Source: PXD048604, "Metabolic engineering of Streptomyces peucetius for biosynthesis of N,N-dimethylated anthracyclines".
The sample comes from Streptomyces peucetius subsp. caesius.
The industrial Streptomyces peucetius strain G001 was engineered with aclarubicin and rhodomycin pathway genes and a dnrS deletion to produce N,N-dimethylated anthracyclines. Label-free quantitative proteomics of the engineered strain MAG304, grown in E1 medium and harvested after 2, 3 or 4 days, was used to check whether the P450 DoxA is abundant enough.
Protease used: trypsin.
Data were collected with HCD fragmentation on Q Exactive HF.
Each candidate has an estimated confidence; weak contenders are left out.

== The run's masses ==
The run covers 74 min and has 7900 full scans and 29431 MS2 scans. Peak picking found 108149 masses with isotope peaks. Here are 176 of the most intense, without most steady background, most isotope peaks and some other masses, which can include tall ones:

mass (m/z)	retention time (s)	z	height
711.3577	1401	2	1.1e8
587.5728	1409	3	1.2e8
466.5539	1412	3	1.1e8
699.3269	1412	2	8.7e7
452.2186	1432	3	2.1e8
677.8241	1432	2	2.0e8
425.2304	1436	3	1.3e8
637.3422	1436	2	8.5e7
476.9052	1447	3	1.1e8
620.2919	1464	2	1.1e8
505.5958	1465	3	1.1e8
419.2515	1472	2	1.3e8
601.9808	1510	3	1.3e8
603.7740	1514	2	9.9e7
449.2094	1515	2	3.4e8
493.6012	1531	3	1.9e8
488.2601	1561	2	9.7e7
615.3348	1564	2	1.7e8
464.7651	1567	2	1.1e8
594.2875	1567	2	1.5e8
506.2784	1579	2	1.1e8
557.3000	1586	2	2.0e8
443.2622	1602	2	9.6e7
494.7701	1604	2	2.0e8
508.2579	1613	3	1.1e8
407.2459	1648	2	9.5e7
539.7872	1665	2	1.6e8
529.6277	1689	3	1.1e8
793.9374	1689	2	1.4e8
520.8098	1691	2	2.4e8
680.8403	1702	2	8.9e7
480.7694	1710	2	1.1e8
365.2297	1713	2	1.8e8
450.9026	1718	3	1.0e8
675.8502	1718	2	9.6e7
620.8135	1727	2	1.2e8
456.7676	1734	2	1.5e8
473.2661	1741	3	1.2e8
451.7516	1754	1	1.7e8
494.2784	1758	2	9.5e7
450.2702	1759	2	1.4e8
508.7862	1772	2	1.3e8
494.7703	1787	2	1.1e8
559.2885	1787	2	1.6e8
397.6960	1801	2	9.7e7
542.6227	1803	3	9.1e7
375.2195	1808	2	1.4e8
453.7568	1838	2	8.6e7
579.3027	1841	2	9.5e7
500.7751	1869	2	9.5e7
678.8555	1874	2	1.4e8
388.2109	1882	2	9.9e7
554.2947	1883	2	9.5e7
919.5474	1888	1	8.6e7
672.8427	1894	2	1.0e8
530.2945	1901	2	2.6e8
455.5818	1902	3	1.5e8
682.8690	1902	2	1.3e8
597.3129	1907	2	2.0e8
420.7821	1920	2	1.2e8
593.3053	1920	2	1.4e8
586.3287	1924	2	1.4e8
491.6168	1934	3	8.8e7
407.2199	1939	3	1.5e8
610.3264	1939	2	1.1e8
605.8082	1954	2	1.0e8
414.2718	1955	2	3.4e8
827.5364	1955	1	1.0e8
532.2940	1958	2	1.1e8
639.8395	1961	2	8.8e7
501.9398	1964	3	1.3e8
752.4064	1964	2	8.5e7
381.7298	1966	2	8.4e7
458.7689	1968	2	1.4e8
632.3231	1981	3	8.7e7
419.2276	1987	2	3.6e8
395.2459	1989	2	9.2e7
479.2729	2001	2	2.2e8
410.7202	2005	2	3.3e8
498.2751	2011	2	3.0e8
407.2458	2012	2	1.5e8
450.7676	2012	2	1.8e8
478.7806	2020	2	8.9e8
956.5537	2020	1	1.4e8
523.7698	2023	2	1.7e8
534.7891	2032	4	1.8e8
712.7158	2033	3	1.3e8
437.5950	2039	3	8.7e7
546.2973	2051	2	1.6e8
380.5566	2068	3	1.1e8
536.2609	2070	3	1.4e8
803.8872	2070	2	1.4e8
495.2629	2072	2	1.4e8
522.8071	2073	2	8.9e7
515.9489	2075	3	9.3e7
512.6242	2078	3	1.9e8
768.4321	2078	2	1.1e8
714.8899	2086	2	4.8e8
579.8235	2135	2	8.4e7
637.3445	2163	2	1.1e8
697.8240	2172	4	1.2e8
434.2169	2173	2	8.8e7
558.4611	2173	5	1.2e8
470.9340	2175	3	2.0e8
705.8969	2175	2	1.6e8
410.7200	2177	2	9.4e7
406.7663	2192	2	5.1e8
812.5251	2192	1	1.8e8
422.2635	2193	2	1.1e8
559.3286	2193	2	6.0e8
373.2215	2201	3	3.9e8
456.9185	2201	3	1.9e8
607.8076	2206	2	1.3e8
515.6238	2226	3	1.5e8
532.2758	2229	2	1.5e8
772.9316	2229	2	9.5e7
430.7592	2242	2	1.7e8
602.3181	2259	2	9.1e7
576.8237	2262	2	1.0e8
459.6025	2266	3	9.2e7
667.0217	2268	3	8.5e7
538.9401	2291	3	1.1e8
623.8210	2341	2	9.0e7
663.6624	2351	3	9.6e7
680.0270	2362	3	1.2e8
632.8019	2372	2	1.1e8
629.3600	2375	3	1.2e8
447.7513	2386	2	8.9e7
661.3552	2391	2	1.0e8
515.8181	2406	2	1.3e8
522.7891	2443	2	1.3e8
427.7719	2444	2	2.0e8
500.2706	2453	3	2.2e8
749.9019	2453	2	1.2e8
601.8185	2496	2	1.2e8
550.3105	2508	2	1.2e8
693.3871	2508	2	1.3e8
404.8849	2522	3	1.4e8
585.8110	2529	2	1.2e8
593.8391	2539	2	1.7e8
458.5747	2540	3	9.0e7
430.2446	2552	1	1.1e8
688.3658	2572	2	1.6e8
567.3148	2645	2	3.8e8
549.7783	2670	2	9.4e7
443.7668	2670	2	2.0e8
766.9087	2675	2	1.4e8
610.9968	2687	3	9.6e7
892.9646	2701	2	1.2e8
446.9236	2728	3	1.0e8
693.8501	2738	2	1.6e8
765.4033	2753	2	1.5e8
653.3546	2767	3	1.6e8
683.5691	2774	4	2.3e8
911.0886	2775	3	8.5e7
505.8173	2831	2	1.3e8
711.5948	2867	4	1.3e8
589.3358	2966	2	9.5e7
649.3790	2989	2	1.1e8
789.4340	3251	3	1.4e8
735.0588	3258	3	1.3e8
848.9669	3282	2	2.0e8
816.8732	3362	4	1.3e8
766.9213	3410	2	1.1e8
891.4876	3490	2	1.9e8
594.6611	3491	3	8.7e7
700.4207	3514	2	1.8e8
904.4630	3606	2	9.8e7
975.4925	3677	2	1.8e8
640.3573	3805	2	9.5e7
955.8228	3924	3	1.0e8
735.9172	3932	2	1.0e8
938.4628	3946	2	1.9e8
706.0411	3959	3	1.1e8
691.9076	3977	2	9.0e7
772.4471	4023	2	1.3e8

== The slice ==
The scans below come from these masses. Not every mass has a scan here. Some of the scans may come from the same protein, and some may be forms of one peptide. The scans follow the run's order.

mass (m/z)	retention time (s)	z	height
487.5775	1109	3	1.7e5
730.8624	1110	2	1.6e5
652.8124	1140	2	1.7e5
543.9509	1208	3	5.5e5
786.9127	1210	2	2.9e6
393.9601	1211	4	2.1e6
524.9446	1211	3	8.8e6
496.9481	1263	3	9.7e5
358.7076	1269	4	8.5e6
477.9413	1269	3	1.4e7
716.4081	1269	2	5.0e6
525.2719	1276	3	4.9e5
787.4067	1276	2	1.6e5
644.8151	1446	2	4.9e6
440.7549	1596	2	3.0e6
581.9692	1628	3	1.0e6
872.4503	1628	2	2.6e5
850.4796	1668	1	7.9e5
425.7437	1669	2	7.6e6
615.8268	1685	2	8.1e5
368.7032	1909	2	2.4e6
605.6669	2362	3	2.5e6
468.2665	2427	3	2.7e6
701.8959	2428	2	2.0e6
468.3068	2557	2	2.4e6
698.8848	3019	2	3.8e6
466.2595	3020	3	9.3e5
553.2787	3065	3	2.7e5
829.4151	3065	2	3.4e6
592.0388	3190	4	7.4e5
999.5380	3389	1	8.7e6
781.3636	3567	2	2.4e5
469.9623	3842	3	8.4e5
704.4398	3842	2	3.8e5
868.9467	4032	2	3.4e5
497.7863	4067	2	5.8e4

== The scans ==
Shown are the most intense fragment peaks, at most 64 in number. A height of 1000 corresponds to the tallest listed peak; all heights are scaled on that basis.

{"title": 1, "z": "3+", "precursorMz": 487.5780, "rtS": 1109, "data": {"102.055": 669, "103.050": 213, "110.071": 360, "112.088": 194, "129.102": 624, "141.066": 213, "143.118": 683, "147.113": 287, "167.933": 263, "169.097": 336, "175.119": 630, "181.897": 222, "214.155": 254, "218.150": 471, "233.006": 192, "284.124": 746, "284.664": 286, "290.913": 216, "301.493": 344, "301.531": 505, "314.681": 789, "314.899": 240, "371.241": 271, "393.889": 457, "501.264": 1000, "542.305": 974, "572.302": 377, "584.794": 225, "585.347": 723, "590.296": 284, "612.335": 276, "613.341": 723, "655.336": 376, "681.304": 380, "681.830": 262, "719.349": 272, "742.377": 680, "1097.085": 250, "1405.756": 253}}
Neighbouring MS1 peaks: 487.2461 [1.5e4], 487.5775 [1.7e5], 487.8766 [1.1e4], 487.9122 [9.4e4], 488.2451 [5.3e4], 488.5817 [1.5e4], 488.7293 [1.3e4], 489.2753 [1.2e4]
Fragment matches: {"y1": 147.113, "y2": 218.150, "y5": 501.264, "y6": 572.302, "y7": 719.349, "b3": 371.241, "b5": 542.305, "b6": 613.341, "b7": 742.377, "y1-H2O": 129.102, "y7-CH4SO": 655.336, "a6": 585.347, "internal PAD": 284.124, "immonium E": 102.055, "immonium R-NH3": 112.088}
Peptide: RLTGNAEM(+15.99)APADAK
Estimated probability: 0.99
Also possible: -
Protein: Large ribosomal subunit protein bL35 (rpmI, A0ABY6I2H5)

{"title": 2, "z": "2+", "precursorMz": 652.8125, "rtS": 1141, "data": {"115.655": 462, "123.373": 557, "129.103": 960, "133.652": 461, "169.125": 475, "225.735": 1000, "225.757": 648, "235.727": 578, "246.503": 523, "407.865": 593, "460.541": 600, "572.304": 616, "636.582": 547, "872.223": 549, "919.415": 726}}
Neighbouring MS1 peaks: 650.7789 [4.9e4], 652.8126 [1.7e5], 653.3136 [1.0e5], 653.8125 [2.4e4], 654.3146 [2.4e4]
Fragment matches: {"y6": 572.304, "y9": 919.415, "y1-H2O": 129.103}
Peptide: LTGNAEM(+15.99)APADAK
Estimated probability: 0.60
Also possible: -
Protein: Large ribosomal subunit protein bL35 (rpmI, A0ABY6I2H5), if the peptide is right

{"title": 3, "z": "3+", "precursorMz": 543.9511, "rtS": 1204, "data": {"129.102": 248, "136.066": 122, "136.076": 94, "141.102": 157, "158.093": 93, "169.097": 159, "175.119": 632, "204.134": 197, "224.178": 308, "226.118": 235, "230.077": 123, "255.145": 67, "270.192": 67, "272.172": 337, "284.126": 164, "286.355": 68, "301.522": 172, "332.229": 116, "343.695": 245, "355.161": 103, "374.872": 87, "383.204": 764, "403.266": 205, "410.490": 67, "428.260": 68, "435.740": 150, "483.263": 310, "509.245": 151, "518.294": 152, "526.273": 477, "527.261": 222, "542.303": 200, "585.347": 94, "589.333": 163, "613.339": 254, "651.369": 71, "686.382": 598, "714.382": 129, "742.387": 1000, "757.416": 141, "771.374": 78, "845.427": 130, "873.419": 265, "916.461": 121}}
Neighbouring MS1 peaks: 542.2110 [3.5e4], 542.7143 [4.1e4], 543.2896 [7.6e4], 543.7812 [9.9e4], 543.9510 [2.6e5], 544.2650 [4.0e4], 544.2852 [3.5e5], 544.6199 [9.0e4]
Relative to scan 1, this peptide measures about 169.12 Da heavier. Shared peaks include scan 1's b5, b6 and b7.
Fragment matches: {"y2": 332.229, "y3": 403.266, "y4": 518.294, "y5": 589.333, "y6": 686.382, "y6(2+)": 343.695, "y7": 757.416, "b2": 270.192, "b4": 428.260, "b5": 542.303, "b6": 613.339, "b7": 742.387, "b8": 873.419, "y1-H2O": 129.102, "a6": 585.347, "a8": 845.427, "internal PAD": 284.126, "internal APAD": 355.161}
Peptide: RLTGNAEMAPADAK(+57.02)K
Estimated probability: 0.50
Also possible: RLTGNAEMAPADAKK(+57.02) (0.25)
The doubt is over which residue is modified.
Protein: Large ribosomal subunit protein bL35 (rpmI, A0ABY6I2H5), if the peptide is right

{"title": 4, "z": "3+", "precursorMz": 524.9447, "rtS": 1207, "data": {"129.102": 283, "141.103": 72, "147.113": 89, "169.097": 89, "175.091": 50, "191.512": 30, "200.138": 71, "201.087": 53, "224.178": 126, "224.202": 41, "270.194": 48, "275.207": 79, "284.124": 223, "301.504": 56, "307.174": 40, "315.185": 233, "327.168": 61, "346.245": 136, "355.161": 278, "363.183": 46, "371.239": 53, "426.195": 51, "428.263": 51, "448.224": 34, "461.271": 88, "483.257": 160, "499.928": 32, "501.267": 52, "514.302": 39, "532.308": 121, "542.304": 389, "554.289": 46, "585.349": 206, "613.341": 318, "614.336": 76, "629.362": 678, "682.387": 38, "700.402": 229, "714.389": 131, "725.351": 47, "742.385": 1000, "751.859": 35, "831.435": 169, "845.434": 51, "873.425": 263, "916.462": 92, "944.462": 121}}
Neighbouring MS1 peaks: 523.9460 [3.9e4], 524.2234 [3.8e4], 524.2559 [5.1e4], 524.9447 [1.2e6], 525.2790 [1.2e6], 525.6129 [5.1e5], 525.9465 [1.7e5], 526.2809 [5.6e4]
Relative to scan 1, the neutral mass is about 112.10 Da heavier. Recurring here: scan 1's b3, b5, b6, b7 and y1. Shifted by that mass: that scan's y7 to 831.435 (y8 here).
Fragment matches: {"y1": 147.113, "y2": 275.207, "y3": 346.245, "y4": 461.271, "y5": 532.308, "y6": 629.362, "y6(2+)": 315.185, "y7": 700.402, "y8": 831.435, "b2": 270.194, "b3": 371.239, "b4": 428.263, "b5": 542.304, "b6": 613.341, "b6(2+)": 307.174, "b7": 742.385, "b8": 873.425, "b9": 944.462, "y1-H2O": 129.102, "y5-H2O": 514.302, "y7-H2O": 682.387, "b7-NH3": 725.351, "b7-NH3(2+)": 363.183, "a6": 585.349, "a7": 714.389, "a8": 845.434, "a9": 916.462, "internal AP-CO": 141.103, "internal AP": 169.097, "internal AK": 200.138, "internal AE": 201.087, "internal PAD": 284.124, "internal APAD": 355.161, "internal PADAK": 483.257}
Peptide: RLTGNAEMAPADAKK
Estimated probability: 0.99
Also possible: -
Protein: Large ribosomal subunit protein bL35 (rpmI, A0ABY6I2H5)

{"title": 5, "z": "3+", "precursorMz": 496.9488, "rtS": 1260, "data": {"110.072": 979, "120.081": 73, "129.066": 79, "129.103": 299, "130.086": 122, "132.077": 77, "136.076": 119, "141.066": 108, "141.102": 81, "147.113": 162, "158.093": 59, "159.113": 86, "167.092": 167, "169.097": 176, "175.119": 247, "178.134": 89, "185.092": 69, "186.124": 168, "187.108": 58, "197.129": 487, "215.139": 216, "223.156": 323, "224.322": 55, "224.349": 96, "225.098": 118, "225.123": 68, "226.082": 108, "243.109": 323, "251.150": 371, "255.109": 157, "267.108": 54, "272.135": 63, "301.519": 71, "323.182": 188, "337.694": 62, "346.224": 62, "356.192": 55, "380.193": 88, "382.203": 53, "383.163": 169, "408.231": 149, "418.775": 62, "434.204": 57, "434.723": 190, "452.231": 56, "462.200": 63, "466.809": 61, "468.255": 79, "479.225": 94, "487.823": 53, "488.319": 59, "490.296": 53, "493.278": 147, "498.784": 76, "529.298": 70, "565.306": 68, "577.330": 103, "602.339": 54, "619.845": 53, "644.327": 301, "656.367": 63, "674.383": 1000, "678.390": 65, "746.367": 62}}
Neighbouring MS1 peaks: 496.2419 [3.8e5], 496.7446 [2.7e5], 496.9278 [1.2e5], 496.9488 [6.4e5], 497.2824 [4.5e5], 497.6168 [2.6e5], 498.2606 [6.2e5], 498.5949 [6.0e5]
Fragment matches: {"y1": 175.119, "y4": 490.296, "y5": 577.330, "y6": 674.383, "y6(2+)": 337.694, "y8(2+)": 498.784, "y10(2+)": 619.845, "b2": 251.150, "b4": 493.278, "b6(2+)": 408.231, "y1-NH3": 158.093, "y3-H2O(2+)": 186.124, "y6-H2O": 656.367, "b3-H2O": 346.224, "a2": 223.156, "internal PS": 185.092, "internal TL-H2O": 197.129, "internal TL": 215.139, "internal EH": 267.108, "internal HK(+57.02)": 323.182, "internal LEH": 380.193, "internal LEHK(+57.02)": 565.306, "immonium H": 110.072}
Peptide: HLLEHK(+57.02)PSTLTR
Estimated probability: 0.40
Also possible: HLLEH(+57.02)KPSTLTR (0.30)
The doubt is over which residue is modified.
Protein: Large ribosomal subunit protein bL35 (rpmI, A0ABY6I2H5), if the peptide is right

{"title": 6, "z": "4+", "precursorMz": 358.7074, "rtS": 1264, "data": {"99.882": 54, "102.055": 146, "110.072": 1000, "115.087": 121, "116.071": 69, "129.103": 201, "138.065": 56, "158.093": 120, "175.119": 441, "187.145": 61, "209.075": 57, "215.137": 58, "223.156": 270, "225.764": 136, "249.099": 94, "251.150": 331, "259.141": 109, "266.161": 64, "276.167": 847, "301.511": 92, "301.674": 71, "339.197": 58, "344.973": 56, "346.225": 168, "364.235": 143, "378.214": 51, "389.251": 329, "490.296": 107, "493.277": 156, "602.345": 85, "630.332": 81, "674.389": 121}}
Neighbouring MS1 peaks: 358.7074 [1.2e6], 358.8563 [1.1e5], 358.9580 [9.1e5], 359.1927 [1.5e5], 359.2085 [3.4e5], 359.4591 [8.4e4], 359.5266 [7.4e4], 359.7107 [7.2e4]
Fragment matches: {"y1": 175.119, "y2": 276.167, "y3": 389.251, "y4": 490.296, "y6": 674.389, "b2": 251.150, "b3": 364.235, "b4": 493.277, "b5": 630.332, "y1-NH3": 158.093, "y2-NH3": 259.141, "b3-H2O": 346.225, "a2": 223.156, "a5": 602.345, "internal TL-CO": 187.145, "internal TL": 215.137, "internal HK": 266.161, "immonium E": 102.055, "immonium H": 110.072}
Peptide: HLLEHKPSTLTR
Estimated probability: 0.99
Also possible: -
Protein: Large ribosomal subunit protein bL35 (rpmI, A0ABY6I2H5)

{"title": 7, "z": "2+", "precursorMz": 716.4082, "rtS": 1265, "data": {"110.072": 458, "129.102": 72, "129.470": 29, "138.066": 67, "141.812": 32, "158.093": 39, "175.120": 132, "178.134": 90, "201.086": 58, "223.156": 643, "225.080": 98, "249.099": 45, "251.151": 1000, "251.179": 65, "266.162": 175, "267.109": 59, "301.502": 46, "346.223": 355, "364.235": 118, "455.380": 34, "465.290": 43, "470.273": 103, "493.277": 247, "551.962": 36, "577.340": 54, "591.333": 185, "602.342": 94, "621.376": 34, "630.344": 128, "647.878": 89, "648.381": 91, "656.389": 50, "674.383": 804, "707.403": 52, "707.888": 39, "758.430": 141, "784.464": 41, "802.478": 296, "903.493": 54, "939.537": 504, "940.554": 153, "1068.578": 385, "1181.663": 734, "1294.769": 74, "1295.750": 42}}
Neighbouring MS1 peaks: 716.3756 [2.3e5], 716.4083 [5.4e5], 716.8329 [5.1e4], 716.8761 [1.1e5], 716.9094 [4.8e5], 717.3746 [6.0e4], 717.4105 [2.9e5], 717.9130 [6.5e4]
Same neutral mass as scan 6, at another charge and at about the same time. The peaks in common include that scan's b2, b3, b4, y1 and y6.
Fragment matches: {"y1": 175.120, "y6": 674.383, "y7": 802.478, "y8": 939.537, "y8(2+)": 470.273, "y9": 1068.578, "y10": 1181.663, "y10(2+)": 591.333, "y11(2+)": 647.878, "b2": 251.151, "b3": 364.235, "b4": 493.277, "b6": 758.430, "y1-NH3": 158.093, "y7-H2O": 784.464, "b3-H2O": 346.223, "a2": 223.156, "prec-H2O(2+)": 707.403, "prec-NH3(2+)": 707.888, "internal EH-H2O": 249.099, "internal HK": 266.162, "internal EH": 267.109, "immonium H": 110.072, "y11(2+) isotope": 648.381}
Peptide: HLLEHKPSTLTR
Estimated probability: 0.99
Also possible: -
Protein: Large ribosomal subunit protein bL35 (rpmI, A0ABY6I2H5)

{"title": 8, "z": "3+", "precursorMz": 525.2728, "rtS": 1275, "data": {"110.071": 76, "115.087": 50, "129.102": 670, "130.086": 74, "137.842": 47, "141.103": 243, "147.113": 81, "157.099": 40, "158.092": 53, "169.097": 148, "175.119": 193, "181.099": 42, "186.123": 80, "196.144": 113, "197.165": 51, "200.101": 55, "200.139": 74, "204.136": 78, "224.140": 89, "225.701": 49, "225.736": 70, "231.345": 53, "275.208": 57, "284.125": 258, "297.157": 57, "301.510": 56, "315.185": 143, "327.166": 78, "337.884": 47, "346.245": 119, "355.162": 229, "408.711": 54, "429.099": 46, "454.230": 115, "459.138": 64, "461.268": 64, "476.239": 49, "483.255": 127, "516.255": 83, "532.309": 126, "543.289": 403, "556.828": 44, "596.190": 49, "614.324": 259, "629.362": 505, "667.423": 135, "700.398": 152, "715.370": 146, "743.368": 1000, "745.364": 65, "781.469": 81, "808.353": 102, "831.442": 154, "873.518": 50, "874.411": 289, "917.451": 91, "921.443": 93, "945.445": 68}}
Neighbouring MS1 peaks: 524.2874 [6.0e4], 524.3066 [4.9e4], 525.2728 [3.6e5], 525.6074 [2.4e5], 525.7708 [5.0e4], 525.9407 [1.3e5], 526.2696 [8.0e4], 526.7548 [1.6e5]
Against scan 4, this peptide measures about 0.98 Da heavier. Recurring here: that scan's y2, y3, y4, y5, y6, y6(2+), y7 and y8. Shifted by that mass: scan 4's b5 to 543.289, b6 to 614.324, b7 to 743.368, b8 to 874.411, b9 to 945.445.
Fragment matches: {"y1": 147.113, "y2": 275.208, "y3": 346.245, "y4": 461.268, "y5": 532.309, "y6": 629.362, "y6(2+)": 315.185, "y7": 700.398, "y8": 831.442, "b3(2+)": 186.123, "b5": 543.289, "b6": 614.324, "b7": 743.368, "b8": 874.411, "b9": 945.445, "y1-H2O": 129.102, "y1-NH3": 130.086, "a7": 715.370, "a9": 917.451, "internal AP-CO": 141.103, "internal AP": 169.097, "internal AK": 200.139, "internal PAD": 284.125, "internal APAD": 355.162, "internal PADAK": 483.255}
Peptide: RLTGN(+0.98)AEMAPADAKK
Estimated probability: 0.98
Also possible: -
Protein: Large ribosomal subunit protein bL35 (rpmI, A0ABY6I2H5)

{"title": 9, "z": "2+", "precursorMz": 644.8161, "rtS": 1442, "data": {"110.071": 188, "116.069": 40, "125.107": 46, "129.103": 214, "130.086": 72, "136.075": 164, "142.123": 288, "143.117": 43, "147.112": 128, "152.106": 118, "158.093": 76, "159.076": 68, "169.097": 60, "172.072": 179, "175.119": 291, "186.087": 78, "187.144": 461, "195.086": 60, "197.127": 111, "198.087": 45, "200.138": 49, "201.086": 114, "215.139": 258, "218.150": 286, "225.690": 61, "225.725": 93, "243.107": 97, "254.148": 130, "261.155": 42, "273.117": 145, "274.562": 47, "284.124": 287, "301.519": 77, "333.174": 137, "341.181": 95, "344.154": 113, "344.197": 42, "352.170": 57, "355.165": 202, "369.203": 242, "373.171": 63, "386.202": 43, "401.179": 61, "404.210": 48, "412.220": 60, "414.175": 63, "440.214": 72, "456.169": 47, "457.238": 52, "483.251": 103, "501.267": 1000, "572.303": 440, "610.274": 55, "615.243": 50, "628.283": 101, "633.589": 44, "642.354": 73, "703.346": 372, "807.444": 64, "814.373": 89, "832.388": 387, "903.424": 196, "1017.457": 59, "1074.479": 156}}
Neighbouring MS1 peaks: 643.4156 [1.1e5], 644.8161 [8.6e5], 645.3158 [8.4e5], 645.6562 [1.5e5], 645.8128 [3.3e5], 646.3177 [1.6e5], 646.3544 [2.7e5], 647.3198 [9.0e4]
Against scan 1, this peptide measures about 172.09 Da lighter. The peaks in common include scan 1's y1, y2, y5 and y6.
Fragment matches: {"y1": 147.112, "y2": 218.150, "y3": 333.174, "y4": 404.210, "y5": 501.267, "y6": 572.303, "y7": 703.346, "y7(2+)": 352.170, "y8": 832.388, "y9": 903.424, "y10": 1017.457, "y11": 1074.479, "b2": 215.139, "b4": 386.202, "b5": 457.238, "y1-H2O": 129.103, "y1-NH3": 130.086, "y2-H2O": 200.138, "y5-H2O": 483.251, "y8-H2O": 814.373, "b2-H2O": 197.127, "b3-H2O": 254.148, "b5-NH3": 440.214, "a2": 187.144, "internal NA-CO": 158.093, "internal TG": 159.076, "internal AP": 169.097, "internal GN": 172.072, "internal NA": 186.087, "internal AE": 201.086, "internal GNA": 243.107, "internal TGN": 273.117, "internal PAD": 284.124, "internal TGNA": 344.154}
Peptide: LTGNAEMAPADAK
Estimated probability: 0.99
Also possible: -
Protein: Large ribosomal subunit protein bL35 (rpmI, A0ABY6I2H5)

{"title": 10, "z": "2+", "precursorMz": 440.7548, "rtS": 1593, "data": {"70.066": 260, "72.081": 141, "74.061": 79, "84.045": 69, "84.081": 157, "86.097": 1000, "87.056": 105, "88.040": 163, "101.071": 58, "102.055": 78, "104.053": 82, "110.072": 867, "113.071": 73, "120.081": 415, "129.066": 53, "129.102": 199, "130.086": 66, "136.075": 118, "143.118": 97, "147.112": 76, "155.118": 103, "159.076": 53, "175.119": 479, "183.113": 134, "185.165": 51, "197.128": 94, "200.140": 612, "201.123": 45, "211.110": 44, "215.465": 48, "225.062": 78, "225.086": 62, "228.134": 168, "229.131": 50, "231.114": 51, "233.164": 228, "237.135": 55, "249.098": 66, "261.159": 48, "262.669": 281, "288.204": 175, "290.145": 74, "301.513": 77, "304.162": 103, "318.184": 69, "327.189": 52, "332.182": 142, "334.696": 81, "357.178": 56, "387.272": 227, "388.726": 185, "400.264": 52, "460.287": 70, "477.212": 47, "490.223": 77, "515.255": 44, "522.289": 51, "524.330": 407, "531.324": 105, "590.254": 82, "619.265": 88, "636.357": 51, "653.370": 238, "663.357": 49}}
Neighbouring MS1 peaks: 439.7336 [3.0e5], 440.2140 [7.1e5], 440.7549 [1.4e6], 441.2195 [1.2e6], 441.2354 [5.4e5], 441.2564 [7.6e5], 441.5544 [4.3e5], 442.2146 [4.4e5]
Fragment matches: {"y1": 175.119, "y2": 288.204, "y3": 387.272, "y4": 524.330, "y4(2+)": 262.669, "y5": 653.370, "y5(2+)": 327.189, "b2": 228.134, "b3": 357.178, "y5-NH3": 636.357, "y5-H2O(2+)": 318.184, "b2-NH3": 211.110, "b4-NH3": 477.212, "a1": 87.056, "a2": 200.140, "internal HV": 237.135, "immonium V": 72.081, "immonium E-H2O": 84.045, "immonium L/I": 86.097, "immonium E": 102.055, "immonium H": 110.072}
Peptide: NLEHVLR
Estimated probability: 0.99
Also possible: -
Protein: TetR/AcrR family transcriptional regulator (OGH68_17250, A0ABY6IHS4)

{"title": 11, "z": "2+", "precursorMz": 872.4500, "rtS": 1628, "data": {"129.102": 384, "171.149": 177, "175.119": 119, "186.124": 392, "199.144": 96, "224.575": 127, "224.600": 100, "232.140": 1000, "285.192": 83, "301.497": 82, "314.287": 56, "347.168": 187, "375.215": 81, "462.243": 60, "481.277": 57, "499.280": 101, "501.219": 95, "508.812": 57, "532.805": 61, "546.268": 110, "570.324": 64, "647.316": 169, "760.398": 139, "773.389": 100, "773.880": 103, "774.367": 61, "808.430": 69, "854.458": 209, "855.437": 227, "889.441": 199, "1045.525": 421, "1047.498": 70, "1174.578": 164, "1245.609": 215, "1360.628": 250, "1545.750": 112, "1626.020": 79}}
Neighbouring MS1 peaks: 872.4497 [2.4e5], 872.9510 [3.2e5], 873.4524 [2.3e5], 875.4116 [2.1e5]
Fragment matches: {"y1": 175.119, "y2": 232.140, "y3": 347.168, "y5": 546.268, "y6": 647.316, "y7": 760.398, "y8": 889.441, "y10": 1045.525, "y11": 1174.578, "y12": 1245.609, "y13": 1360.628, "y15": 1545.750, "y15(2+)": 773.389, "b2": 199.144, "b5": 499.280, "b6": 570.324, "b5-H2O": 481.277, "a2": 171.149, "internal GK": 186.124, "internal VGK": 285.192}
Peptide: VVGKDAEGVEITAQN(+0.98)GR
Estimated probability: 0.99
Also possible: -

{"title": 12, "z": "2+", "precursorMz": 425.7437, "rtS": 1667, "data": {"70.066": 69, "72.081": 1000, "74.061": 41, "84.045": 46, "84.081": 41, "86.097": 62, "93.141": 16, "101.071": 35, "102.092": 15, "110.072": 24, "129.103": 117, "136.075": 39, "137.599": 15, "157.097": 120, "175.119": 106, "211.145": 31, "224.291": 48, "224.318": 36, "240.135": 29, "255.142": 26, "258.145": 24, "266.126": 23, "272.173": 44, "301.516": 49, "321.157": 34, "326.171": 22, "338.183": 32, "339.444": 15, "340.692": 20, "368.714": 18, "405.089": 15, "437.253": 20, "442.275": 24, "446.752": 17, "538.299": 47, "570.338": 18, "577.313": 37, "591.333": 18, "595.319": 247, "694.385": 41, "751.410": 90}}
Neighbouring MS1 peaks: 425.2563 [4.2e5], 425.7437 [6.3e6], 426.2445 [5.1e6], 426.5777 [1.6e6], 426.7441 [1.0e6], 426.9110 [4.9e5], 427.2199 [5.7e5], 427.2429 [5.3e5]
Fragment matches: {"y1": 175.119, "y2": 338.183, "y3": 437.253, "y4": 538.299, "y5": 595.319, "y6": 694.385, "y7": 751.410, "b2": 157.097, "y2-NH3": 321.157, "y5-H2O": 577.313, "a2": 129.103, "internal VGT-H2O": 240.135, "internal VGT": 258.145, "immonium V": 72.081, "immonium T": 74.061, "immonium Y": 136.075}
Peptide: VGVGTVYR
Estimated probability: 0.99
Also possible: -
Protein: TetR/AcrR family transcriptional regulator (OGH68_17250, A0ABY6IHS4)

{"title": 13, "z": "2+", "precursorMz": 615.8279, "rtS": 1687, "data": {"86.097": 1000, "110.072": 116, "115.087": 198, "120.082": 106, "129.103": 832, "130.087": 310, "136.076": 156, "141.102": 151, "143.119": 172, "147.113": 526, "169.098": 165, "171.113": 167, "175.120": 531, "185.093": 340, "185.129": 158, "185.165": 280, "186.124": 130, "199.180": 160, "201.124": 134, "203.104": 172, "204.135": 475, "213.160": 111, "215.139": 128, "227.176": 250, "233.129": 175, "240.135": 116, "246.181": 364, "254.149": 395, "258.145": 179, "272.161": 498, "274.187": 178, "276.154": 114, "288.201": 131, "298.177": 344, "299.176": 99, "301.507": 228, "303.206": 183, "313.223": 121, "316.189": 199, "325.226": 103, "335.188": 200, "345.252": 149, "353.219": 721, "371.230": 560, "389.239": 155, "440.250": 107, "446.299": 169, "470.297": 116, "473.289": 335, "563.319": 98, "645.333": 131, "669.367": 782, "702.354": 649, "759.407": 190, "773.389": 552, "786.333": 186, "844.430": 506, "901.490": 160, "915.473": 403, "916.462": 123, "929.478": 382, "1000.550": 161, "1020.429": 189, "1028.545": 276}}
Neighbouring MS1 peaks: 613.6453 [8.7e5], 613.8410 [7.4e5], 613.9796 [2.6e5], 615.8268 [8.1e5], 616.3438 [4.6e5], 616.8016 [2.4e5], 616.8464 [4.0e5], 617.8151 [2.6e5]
Fragment matches: {"y1": 175.120, "y5": 473.289, "y7": 645.333, "y8": 702.354, "y9": 773.389, "y10": 844.430, "y11": 915.473, "y12": 1028.545, "b2": 203.104, "b3": 316.189, "b2-H2O": 185.093, "b3-H2O": 298.177, "b5-H2O": 440.250, "immonium L/I": 86.097}
Peptide: TTLAAAGGDVAGAR
Estimated probability: 0.99
Also possible: -

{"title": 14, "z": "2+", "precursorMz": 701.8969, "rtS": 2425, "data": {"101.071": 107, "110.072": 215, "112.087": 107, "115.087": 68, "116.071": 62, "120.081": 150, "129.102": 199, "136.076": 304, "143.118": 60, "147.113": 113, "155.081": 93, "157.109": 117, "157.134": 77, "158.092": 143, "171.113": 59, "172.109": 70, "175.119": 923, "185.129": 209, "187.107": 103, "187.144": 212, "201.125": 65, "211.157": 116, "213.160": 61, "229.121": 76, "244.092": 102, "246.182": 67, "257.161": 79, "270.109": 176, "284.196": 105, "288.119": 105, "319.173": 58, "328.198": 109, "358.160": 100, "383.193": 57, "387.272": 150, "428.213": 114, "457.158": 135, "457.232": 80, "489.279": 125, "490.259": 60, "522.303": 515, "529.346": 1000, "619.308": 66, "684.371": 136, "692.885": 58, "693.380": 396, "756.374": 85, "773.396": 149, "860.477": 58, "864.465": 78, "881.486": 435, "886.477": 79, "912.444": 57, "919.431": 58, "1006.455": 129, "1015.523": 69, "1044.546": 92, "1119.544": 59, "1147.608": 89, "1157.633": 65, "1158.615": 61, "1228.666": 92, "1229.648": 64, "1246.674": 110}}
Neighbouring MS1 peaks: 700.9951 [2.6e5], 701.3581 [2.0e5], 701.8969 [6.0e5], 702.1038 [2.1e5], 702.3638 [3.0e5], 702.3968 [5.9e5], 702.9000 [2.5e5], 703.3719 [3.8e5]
Fragment matches: {"y1": 175.119, "y4": 522.303, "y11": 1147.608, "y12": 1246.674, "b9": 881.486, "b10": 1044.546, "b11": 1157.633, "b12": 1228.666, "y1-H2O": 157.109, "y1-NH3": 158.092, "y12-NH3": 1229.648, "b9-NH3": 864.465, "prec-H2O(2+)": 692.885, "prec-NH3(2+)": 693.380, "immonium R-NH3": 112.087, "immonium Y": 136.076}
Peptide: RVAGPALTDYIAR
Estimated probability: 0.99
Also possible: -

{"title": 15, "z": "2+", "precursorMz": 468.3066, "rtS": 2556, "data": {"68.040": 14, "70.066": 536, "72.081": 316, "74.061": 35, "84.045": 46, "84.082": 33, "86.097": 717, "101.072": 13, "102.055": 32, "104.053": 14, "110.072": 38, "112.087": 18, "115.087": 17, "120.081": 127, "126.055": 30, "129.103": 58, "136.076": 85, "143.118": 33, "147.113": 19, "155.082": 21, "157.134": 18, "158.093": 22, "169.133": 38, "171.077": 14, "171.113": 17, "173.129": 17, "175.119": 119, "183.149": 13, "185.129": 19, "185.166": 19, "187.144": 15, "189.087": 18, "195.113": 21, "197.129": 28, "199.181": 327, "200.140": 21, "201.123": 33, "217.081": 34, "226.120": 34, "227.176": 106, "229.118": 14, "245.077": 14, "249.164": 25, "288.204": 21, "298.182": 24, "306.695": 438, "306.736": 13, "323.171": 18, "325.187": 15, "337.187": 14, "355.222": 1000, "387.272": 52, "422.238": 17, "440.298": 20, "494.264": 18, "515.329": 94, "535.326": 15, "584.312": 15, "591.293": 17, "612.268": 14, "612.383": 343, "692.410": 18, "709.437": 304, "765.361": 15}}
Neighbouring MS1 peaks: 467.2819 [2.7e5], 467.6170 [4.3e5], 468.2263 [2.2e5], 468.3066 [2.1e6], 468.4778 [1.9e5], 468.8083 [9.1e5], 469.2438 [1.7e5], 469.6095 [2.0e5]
Fragment matches: {"y1": 175.119, "y2": 288.204, "y3": 387.272, "y4": 515.329, "y5": 612.383, "y5(2+)": 306.695, "y6": 709.437, "y6(2+)": 355.222, "b2": 227.176, "y1-NH3": 158.093, "y5-NH3(2+)": 298.182, "y6-NH3": 692.410, "a2": 199.181, "internal PP": 195.113, "internal PQ": 226.120, "internal PPQ": 323.171, "internal PQV": 325.187, "internal PPQV": 422.238, "internal PPQVL": 535.326, "immonium P": 70.066, "immonium V": 72.081, "immonium Q-NH3": 84.045, "immonium L/I": 86.097, "immonium Q": 101.072, "immonium R-NH3": 112.087}
Peptide: LLPPQVLR
Estimated probability: 0.99
Also possible: -
Protein: TetR/AcrR family transcriptional regulator (OGH68_17250, A0ABY6IHS4)

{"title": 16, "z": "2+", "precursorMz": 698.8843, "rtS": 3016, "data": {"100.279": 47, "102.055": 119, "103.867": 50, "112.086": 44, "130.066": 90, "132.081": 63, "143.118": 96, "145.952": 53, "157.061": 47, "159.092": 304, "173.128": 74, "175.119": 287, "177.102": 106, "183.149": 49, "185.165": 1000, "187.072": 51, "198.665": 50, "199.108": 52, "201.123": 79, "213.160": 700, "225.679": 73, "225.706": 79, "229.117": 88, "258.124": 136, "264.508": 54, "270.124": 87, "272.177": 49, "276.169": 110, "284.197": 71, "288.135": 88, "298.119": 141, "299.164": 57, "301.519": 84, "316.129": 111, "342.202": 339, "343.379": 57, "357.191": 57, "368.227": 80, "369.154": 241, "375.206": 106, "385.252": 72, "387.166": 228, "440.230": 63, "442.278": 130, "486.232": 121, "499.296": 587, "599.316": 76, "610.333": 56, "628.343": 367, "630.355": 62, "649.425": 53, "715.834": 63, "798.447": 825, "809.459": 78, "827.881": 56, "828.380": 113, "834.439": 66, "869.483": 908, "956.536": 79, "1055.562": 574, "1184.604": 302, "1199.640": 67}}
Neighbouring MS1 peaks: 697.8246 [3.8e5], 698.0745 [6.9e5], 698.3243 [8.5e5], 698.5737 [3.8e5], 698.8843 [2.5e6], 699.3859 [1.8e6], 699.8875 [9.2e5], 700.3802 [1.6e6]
Fragment matches: {"y1": 175.119, "y3": 385.252, "y4": 442.278, "y5": 499.296, "y6": 628.343, "y8": 798.447, "y9": 869.483, "y10": 1055.562, "y11": 1184.604, "b2": 213.160, "b3": 342.202, "b5": 599.316, "y3-NH3": 368.227, "y6-H2O": 610.333, "a2": 185.165, "internal EG": 187.072, "internal VE-CO": 201.123, "internal VE": 229.117, "internal WA": 258.124, "internal EW-CO": 288.135, "internal EW-H2O": 298.119, "internal EW": 316.129, "internal WAV": 357.191, "internal EWA-H2O": 369.154, "internal EWA": 387.166, "internal VEWA": 486.232, "immonium E": 102.055, "immonium R-NH3": 112.086, "immonium W": 159.092}
Peptide: LVEWAVAEGGPIR
Estimated probability: 0.99
Also possible: -

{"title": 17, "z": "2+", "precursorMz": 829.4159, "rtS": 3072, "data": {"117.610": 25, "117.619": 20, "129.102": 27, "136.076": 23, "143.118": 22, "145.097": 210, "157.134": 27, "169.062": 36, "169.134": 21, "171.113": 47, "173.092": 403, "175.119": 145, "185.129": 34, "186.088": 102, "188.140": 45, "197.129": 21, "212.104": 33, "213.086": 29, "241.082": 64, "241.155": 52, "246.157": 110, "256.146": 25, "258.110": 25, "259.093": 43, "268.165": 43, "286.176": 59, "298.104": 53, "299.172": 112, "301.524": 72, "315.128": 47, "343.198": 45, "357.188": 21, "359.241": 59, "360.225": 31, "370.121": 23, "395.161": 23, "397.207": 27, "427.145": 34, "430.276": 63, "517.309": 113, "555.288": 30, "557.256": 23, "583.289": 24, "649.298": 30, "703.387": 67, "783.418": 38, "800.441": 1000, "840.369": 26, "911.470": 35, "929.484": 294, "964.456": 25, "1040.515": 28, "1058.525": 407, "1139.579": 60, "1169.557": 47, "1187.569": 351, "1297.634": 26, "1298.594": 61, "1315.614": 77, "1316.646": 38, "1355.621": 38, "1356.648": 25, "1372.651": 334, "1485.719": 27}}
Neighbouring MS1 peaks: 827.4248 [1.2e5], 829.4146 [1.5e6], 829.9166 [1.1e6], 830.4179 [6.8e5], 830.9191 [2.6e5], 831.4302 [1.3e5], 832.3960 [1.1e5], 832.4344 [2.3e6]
Fragment matches: {"y1": 175.119, "y2": 246.157, "y3": 359.241, "y4": 430.276, "y5": 517.309, "y6": 703.387, "y7": 800.441, "y8": 929.484, "y9": 1058.525, "y10": 1187.569, "y12": 1372.651, "y13": 1485.719, "b2": 173.092, "b3": 286.176, "b4": 343.198, "y7-NH3": 783.418, "y8-H2O": 911.470, "y9-H2O": 1040.515, "y10-H2O": 1169.557, "y11-NH3": 1298.594, "y12-NH3": 1355.621, "b3-H2O": 268.165, "b8-H2O": 840.369, "a2": 145.097, "internal LG-CO": 143.118, "internal AL-CO": 157.134, "internal LG": 171.113, "internal AL": 185.129, "internal GQ": 186.088, "internal EE-H2O": 241.082, "internal QE": 258.110, "internal EE": 259.093, "internal LGQ": 299.172, "internal GQE": 315.128}
Peptide: TALGQEEEPWSALAR
Estimated probability: 0.99
Also possible: -
Protein: TetR/AcrR family transcriptional regulator (OGH68_17250, A0ABY6IHS4)

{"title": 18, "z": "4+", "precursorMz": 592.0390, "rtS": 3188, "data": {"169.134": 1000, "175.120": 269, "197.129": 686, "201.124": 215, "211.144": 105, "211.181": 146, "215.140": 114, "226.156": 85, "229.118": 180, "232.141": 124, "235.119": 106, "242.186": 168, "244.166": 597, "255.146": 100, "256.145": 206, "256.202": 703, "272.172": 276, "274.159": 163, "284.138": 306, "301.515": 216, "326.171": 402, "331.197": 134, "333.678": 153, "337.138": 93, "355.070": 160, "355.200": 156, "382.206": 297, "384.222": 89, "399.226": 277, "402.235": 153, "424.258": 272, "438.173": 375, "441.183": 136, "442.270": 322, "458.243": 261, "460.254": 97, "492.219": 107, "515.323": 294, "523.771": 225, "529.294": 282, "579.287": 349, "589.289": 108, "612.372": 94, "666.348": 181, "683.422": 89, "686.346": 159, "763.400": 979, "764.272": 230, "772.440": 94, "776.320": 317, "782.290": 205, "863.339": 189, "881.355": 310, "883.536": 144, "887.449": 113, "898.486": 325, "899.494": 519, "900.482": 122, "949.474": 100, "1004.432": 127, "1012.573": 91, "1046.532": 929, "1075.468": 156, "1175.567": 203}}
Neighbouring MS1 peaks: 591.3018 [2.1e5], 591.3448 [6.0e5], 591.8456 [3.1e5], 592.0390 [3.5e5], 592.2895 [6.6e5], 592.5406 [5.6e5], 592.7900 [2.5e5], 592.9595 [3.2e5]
Fragment matches: {"y1": 175.120, "y2": 272.172, "y4": 529.294, "y5": 666.348, "y5(2+)": 333.678, "y6": 763.400, "y6(2+)": 382.206, "y7": 949.474, "y8": 1046.532, "y8(2+)": 523.771, "y9": 1175.567, "y11(2+)": 686.346, "b4": 438.173, "b7": 782.290, "b8": 881.355, "b8(2+)": 441.183, "y2-NH3": 255.146, "y9-H2O(2+)": 579.287, "b7-H2O": 764.272, "b8-H2O": 863.339, "internal PVE": 326.171, "internal PWPHA": 589.289}
Peptide: GHDQPC(+57.02)SVLPVEPWPHAWPR
Estimated probability: 0.99
Also possible: -

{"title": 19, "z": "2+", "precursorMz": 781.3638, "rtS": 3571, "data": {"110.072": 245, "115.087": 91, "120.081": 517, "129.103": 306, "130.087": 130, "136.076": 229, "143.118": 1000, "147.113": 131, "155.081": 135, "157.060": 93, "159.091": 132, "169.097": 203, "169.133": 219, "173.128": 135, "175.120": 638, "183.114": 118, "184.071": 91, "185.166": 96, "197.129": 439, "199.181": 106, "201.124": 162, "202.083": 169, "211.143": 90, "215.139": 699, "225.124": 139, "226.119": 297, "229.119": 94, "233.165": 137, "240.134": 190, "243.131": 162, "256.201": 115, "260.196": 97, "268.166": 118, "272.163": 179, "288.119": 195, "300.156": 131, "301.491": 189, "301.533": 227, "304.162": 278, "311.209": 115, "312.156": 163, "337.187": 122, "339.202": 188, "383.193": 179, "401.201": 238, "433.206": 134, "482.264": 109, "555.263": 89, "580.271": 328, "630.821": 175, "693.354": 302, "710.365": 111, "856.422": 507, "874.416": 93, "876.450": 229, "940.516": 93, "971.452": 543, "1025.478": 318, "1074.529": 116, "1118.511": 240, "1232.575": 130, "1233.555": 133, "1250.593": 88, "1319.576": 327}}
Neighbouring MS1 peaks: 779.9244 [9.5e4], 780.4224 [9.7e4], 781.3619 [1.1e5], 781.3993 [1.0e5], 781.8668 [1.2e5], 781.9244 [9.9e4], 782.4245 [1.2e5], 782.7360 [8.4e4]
Fragment matches: {"y1": 175.120, "y2": 304.162, "y3": 433.206, "y4": 580.271, "y5": 693.354, "y6": 856.422, "y7": 971.452, "y8": 1118.511, "y9": 1232.575, "y10": 1319.576, "b2": 243.131, "b2-H2O": 225.124, "b3-H2O": 312.156, "a2": 215.139, "immonium F": 120.081, "immonium Y": 136.076}
Peptide: ELSNFDYLFEER
Estimated probability: 0.99
Also possible: -
Protein: AG2 protein (OGH68_27095, A0ABY6IFQ6)

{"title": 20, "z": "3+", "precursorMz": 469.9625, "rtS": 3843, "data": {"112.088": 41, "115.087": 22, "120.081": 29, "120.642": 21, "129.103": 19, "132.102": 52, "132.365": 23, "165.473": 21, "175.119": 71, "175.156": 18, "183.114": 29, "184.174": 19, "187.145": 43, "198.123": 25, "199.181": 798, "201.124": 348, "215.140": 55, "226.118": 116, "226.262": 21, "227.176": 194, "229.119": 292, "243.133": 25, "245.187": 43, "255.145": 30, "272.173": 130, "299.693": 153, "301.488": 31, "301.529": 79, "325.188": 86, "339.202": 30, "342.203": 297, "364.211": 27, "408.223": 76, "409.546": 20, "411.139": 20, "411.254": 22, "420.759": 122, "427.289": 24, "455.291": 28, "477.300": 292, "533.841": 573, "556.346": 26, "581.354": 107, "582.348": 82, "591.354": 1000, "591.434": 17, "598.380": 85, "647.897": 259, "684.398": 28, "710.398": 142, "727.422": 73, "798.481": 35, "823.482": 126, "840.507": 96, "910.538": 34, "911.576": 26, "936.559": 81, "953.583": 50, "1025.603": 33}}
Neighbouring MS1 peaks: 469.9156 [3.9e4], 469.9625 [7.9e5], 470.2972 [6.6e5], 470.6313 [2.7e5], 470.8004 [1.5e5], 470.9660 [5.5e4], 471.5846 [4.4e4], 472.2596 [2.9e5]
Fragment matches: {"y1": 175.119, "y2": 272.173, "y5": 598.380, "y5(2+)": 299.693, "y6": 727.422, "y6(2+)": 364.211, "y7": 840.507, "y7(2+)": 420.759, "y8": 953.583, "y8(2+)": 477.300, "y9(2+)": 533.841, "y10(2+)": 591.354, "y11(2+)": 647.897, "b2": 227.176, "b3": 342.203, "b4": 455.291, "y2-NH3": 255.145, "y5-NH3": 581.354, "y6-NH3": 710.398, "y7-NH3": 823.482, "y8-NH3": 936.559, "y10-H2O(2+)": 582.348, "a2": 199.181, "internal LD-CO": 201.124, "internal LE-CO": 215.140, "internal LD": 229.119, "internal LE": 243.133, "immonium R-NH3": 112.088}
Peptide: LLDILLEGLRPR
Estimated probability: 0.99
Also possible: -
Protein: TetR/AcrR family transcriptional regulator (OGH68_17250, A0ABY6IHS4)

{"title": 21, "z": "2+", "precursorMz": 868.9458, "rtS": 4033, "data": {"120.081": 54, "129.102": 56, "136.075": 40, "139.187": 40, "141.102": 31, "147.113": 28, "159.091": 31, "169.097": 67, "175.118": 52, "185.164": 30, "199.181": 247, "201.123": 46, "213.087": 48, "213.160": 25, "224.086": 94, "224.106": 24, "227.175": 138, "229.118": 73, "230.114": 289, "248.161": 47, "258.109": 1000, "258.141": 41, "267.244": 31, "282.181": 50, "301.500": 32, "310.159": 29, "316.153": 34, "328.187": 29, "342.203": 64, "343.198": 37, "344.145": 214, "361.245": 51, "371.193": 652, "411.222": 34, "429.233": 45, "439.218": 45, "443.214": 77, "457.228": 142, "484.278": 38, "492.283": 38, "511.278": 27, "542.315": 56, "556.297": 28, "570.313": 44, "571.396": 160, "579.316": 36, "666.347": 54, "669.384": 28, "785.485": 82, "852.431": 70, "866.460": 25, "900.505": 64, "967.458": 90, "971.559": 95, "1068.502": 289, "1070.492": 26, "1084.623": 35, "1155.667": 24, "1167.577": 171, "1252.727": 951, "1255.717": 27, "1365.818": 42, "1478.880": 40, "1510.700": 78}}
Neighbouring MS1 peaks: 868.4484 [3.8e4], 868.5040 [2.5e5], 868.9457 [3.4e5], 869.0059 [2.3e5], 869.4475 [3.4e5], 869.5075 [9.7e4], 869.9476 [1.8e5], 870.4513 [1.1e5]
Fragment matches: {"y1": 147.113, "y2": 248.161, "y3": 361.245, "y4": 492.283, "y5": 579.316, "y6": 666.347, "y7": 852.431, "y8": 967.458, "y9": 1068.502, "y10": 1167.577, "y13": 1510.700, "b2": 227.175, "b3": 342.203, "b4": 457.228, "b5": 570.313, "b6": 669.384, "y1-H2O": 129.102, "b4-H2O": 439.218, "a2": 199.181, "a4": 429.233, "a5": 542.315, "internal VTD": 316.153, "internal DLV": 328.187, "internal LDD": 344.145, "internal DDLV": 443.214, "immonium W": 159.091}
Peptide: LLDDLVTDWSSMLTK
Estimated probability: 0.99
Also possible: -
Protein: AG2 protein (OGH68_27095, A0ABY6IFQ6)

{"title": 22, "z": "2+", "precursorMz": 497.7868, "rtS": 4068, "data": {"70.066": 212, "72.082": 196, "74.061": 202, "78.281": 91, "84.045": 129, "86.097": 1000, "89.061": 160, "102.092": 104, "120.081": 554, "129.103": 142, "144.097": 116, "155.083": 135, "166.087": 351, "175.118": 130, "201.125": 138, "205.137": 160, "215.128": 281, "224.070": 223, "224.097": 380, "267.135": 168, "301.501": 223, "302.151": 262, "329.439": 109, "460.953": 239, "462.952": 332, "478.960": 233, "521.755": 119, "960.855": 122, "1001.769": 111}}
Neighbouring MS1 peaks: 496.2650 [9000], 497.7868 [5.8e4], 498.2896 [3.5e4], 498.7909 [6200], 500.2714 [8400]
Fragment matches: no assignments
Peptide: not identified

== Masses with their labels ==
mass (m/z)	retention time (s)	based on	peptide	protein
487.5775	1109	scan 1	RLTGNAEM(+15.99)APADAK	rpmI
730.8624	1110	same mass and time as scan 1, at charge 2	RLTGNAEM(+15.99)APADAK	rpmI
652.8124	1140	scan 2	LTGNAEM(+15.99)APADAK (uncertain)	rpmI, if the peptide is right
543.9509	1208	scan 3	RLTGNAEMAPADAK(+57.02)K (uncertain)	rpmI, if the peptide is right
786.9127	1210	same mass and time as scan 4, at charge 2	RLTGNAEMAPADAKK	rpmI
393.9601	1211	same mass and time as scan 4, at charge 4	RLTGNAEMAPADAKK	rpmI
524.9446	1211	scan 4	RLTGNAEMAPADAKK	rpmI
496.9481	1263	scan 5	HLLEHK(+57.02)PSTLTR (only a guess)	rpmI, if the peptide is right
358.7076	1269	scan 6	HLLEHKPSTLTR	rpmI
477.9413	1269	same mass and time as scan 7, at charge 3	HLLEHKPSTLTR	rpmI
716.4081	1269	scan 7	HLLEHKPSTLTR	rpmI
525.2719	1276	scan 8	RLTGN(+0.98)AEMAPADAKK	rpmI
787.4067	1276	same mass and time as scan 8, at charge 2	RLTGN(+0.98)AEMAPADAKK	rpmI
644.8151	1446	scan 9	LTGNAEMAPADAK	rpmI
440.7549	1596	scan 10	NLEHVLR	TetR/AcrR family transcriptional regulator (A0ABY6IHS4)
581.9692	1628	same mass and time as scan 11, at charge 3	VVGKDAEGVEITAQN(+0.98)GR	-
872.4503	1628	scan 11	VVGKDAEGVEITAQN(+0.98)GR	-
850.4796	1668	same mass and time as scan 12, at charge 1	VGVGTVYR	TetR/AcrR family transcriptional regulator (A0ABY6IHS4)
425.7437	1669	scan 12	VGVGTVYR	TetR/AcrR family transcriptional regulator (A0ABY6IHS4)
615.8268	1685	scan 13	TTLAAAGGDVAGAR	-
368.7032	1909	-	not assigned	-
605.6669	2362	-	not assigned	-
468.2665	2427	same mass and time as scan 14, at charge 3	RVAGPALTDYIAR	-
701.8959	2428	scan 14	RVAGPALTDYIAR	-
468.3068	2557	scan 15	LLPPQVLR	TetR/AcrR family transcriptional regulator (A0ABY6IHS4)
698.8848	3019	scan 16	LVEWAVAEGGPIR	-
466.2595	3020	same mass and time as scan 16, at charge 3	LVEWAVAEGGPIR	-
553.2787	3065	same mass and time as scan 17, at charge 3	TALGQEEEPWSALAR	TetR/AcrR family transcriptional regulator (A0ABY6IHS4)
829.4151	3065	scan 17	TALGQEEEPWSALAR	TetR/AcrR family transcriptional regulator (A0ABY6IHS4)
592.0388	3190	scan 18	GHDQPC(+57.02)SVLPVEPWPHAWPR	-
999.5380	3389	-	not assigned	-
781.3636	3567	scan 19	ELSNFDYLFEER	AG2 protein (A0ABY6IFQ6)
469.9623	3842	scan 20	LLDILLEGLRPR	TetR/AcrR family transcriptional regulator (A0ABY6IHS4)
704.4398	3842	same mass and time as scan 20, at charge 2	LLDILLEGLRPR	TetR/AcrR family transcriptional regulator (A0ABY6IHS4)
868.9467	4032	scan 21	LLDDLVTDWSSMLTK	AG2 protein (A0ABY6IFQ6)
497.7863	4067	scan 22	not assigned	-

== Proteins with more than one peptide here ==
- Scans 1, 4, 6, 7, 8 and 9: 4 peptides of Large ribosomal subunit protein bL35 (rpmI, A0ABY6I2H5). These scans cover residues 31-57 of its 64 residues. Scans 2, 3 and 5 may belong here too.
- Scans 10, 12, 15, 17 and 20: 5 peptides of TetR/AcrR family transcriptional regulator (OGH68_17250, A0ABY6IHS4). These scans cover residues 43-49, 73-80, 106-120, 133-140 and 245-256 of its 258 residues.
- Scans 19 and 21: 2 peptides of AG2 protein (OGH68_27095, A0ABY6IFQ6). These scans cover residues 13-27 and 413-424 of its 758 residues.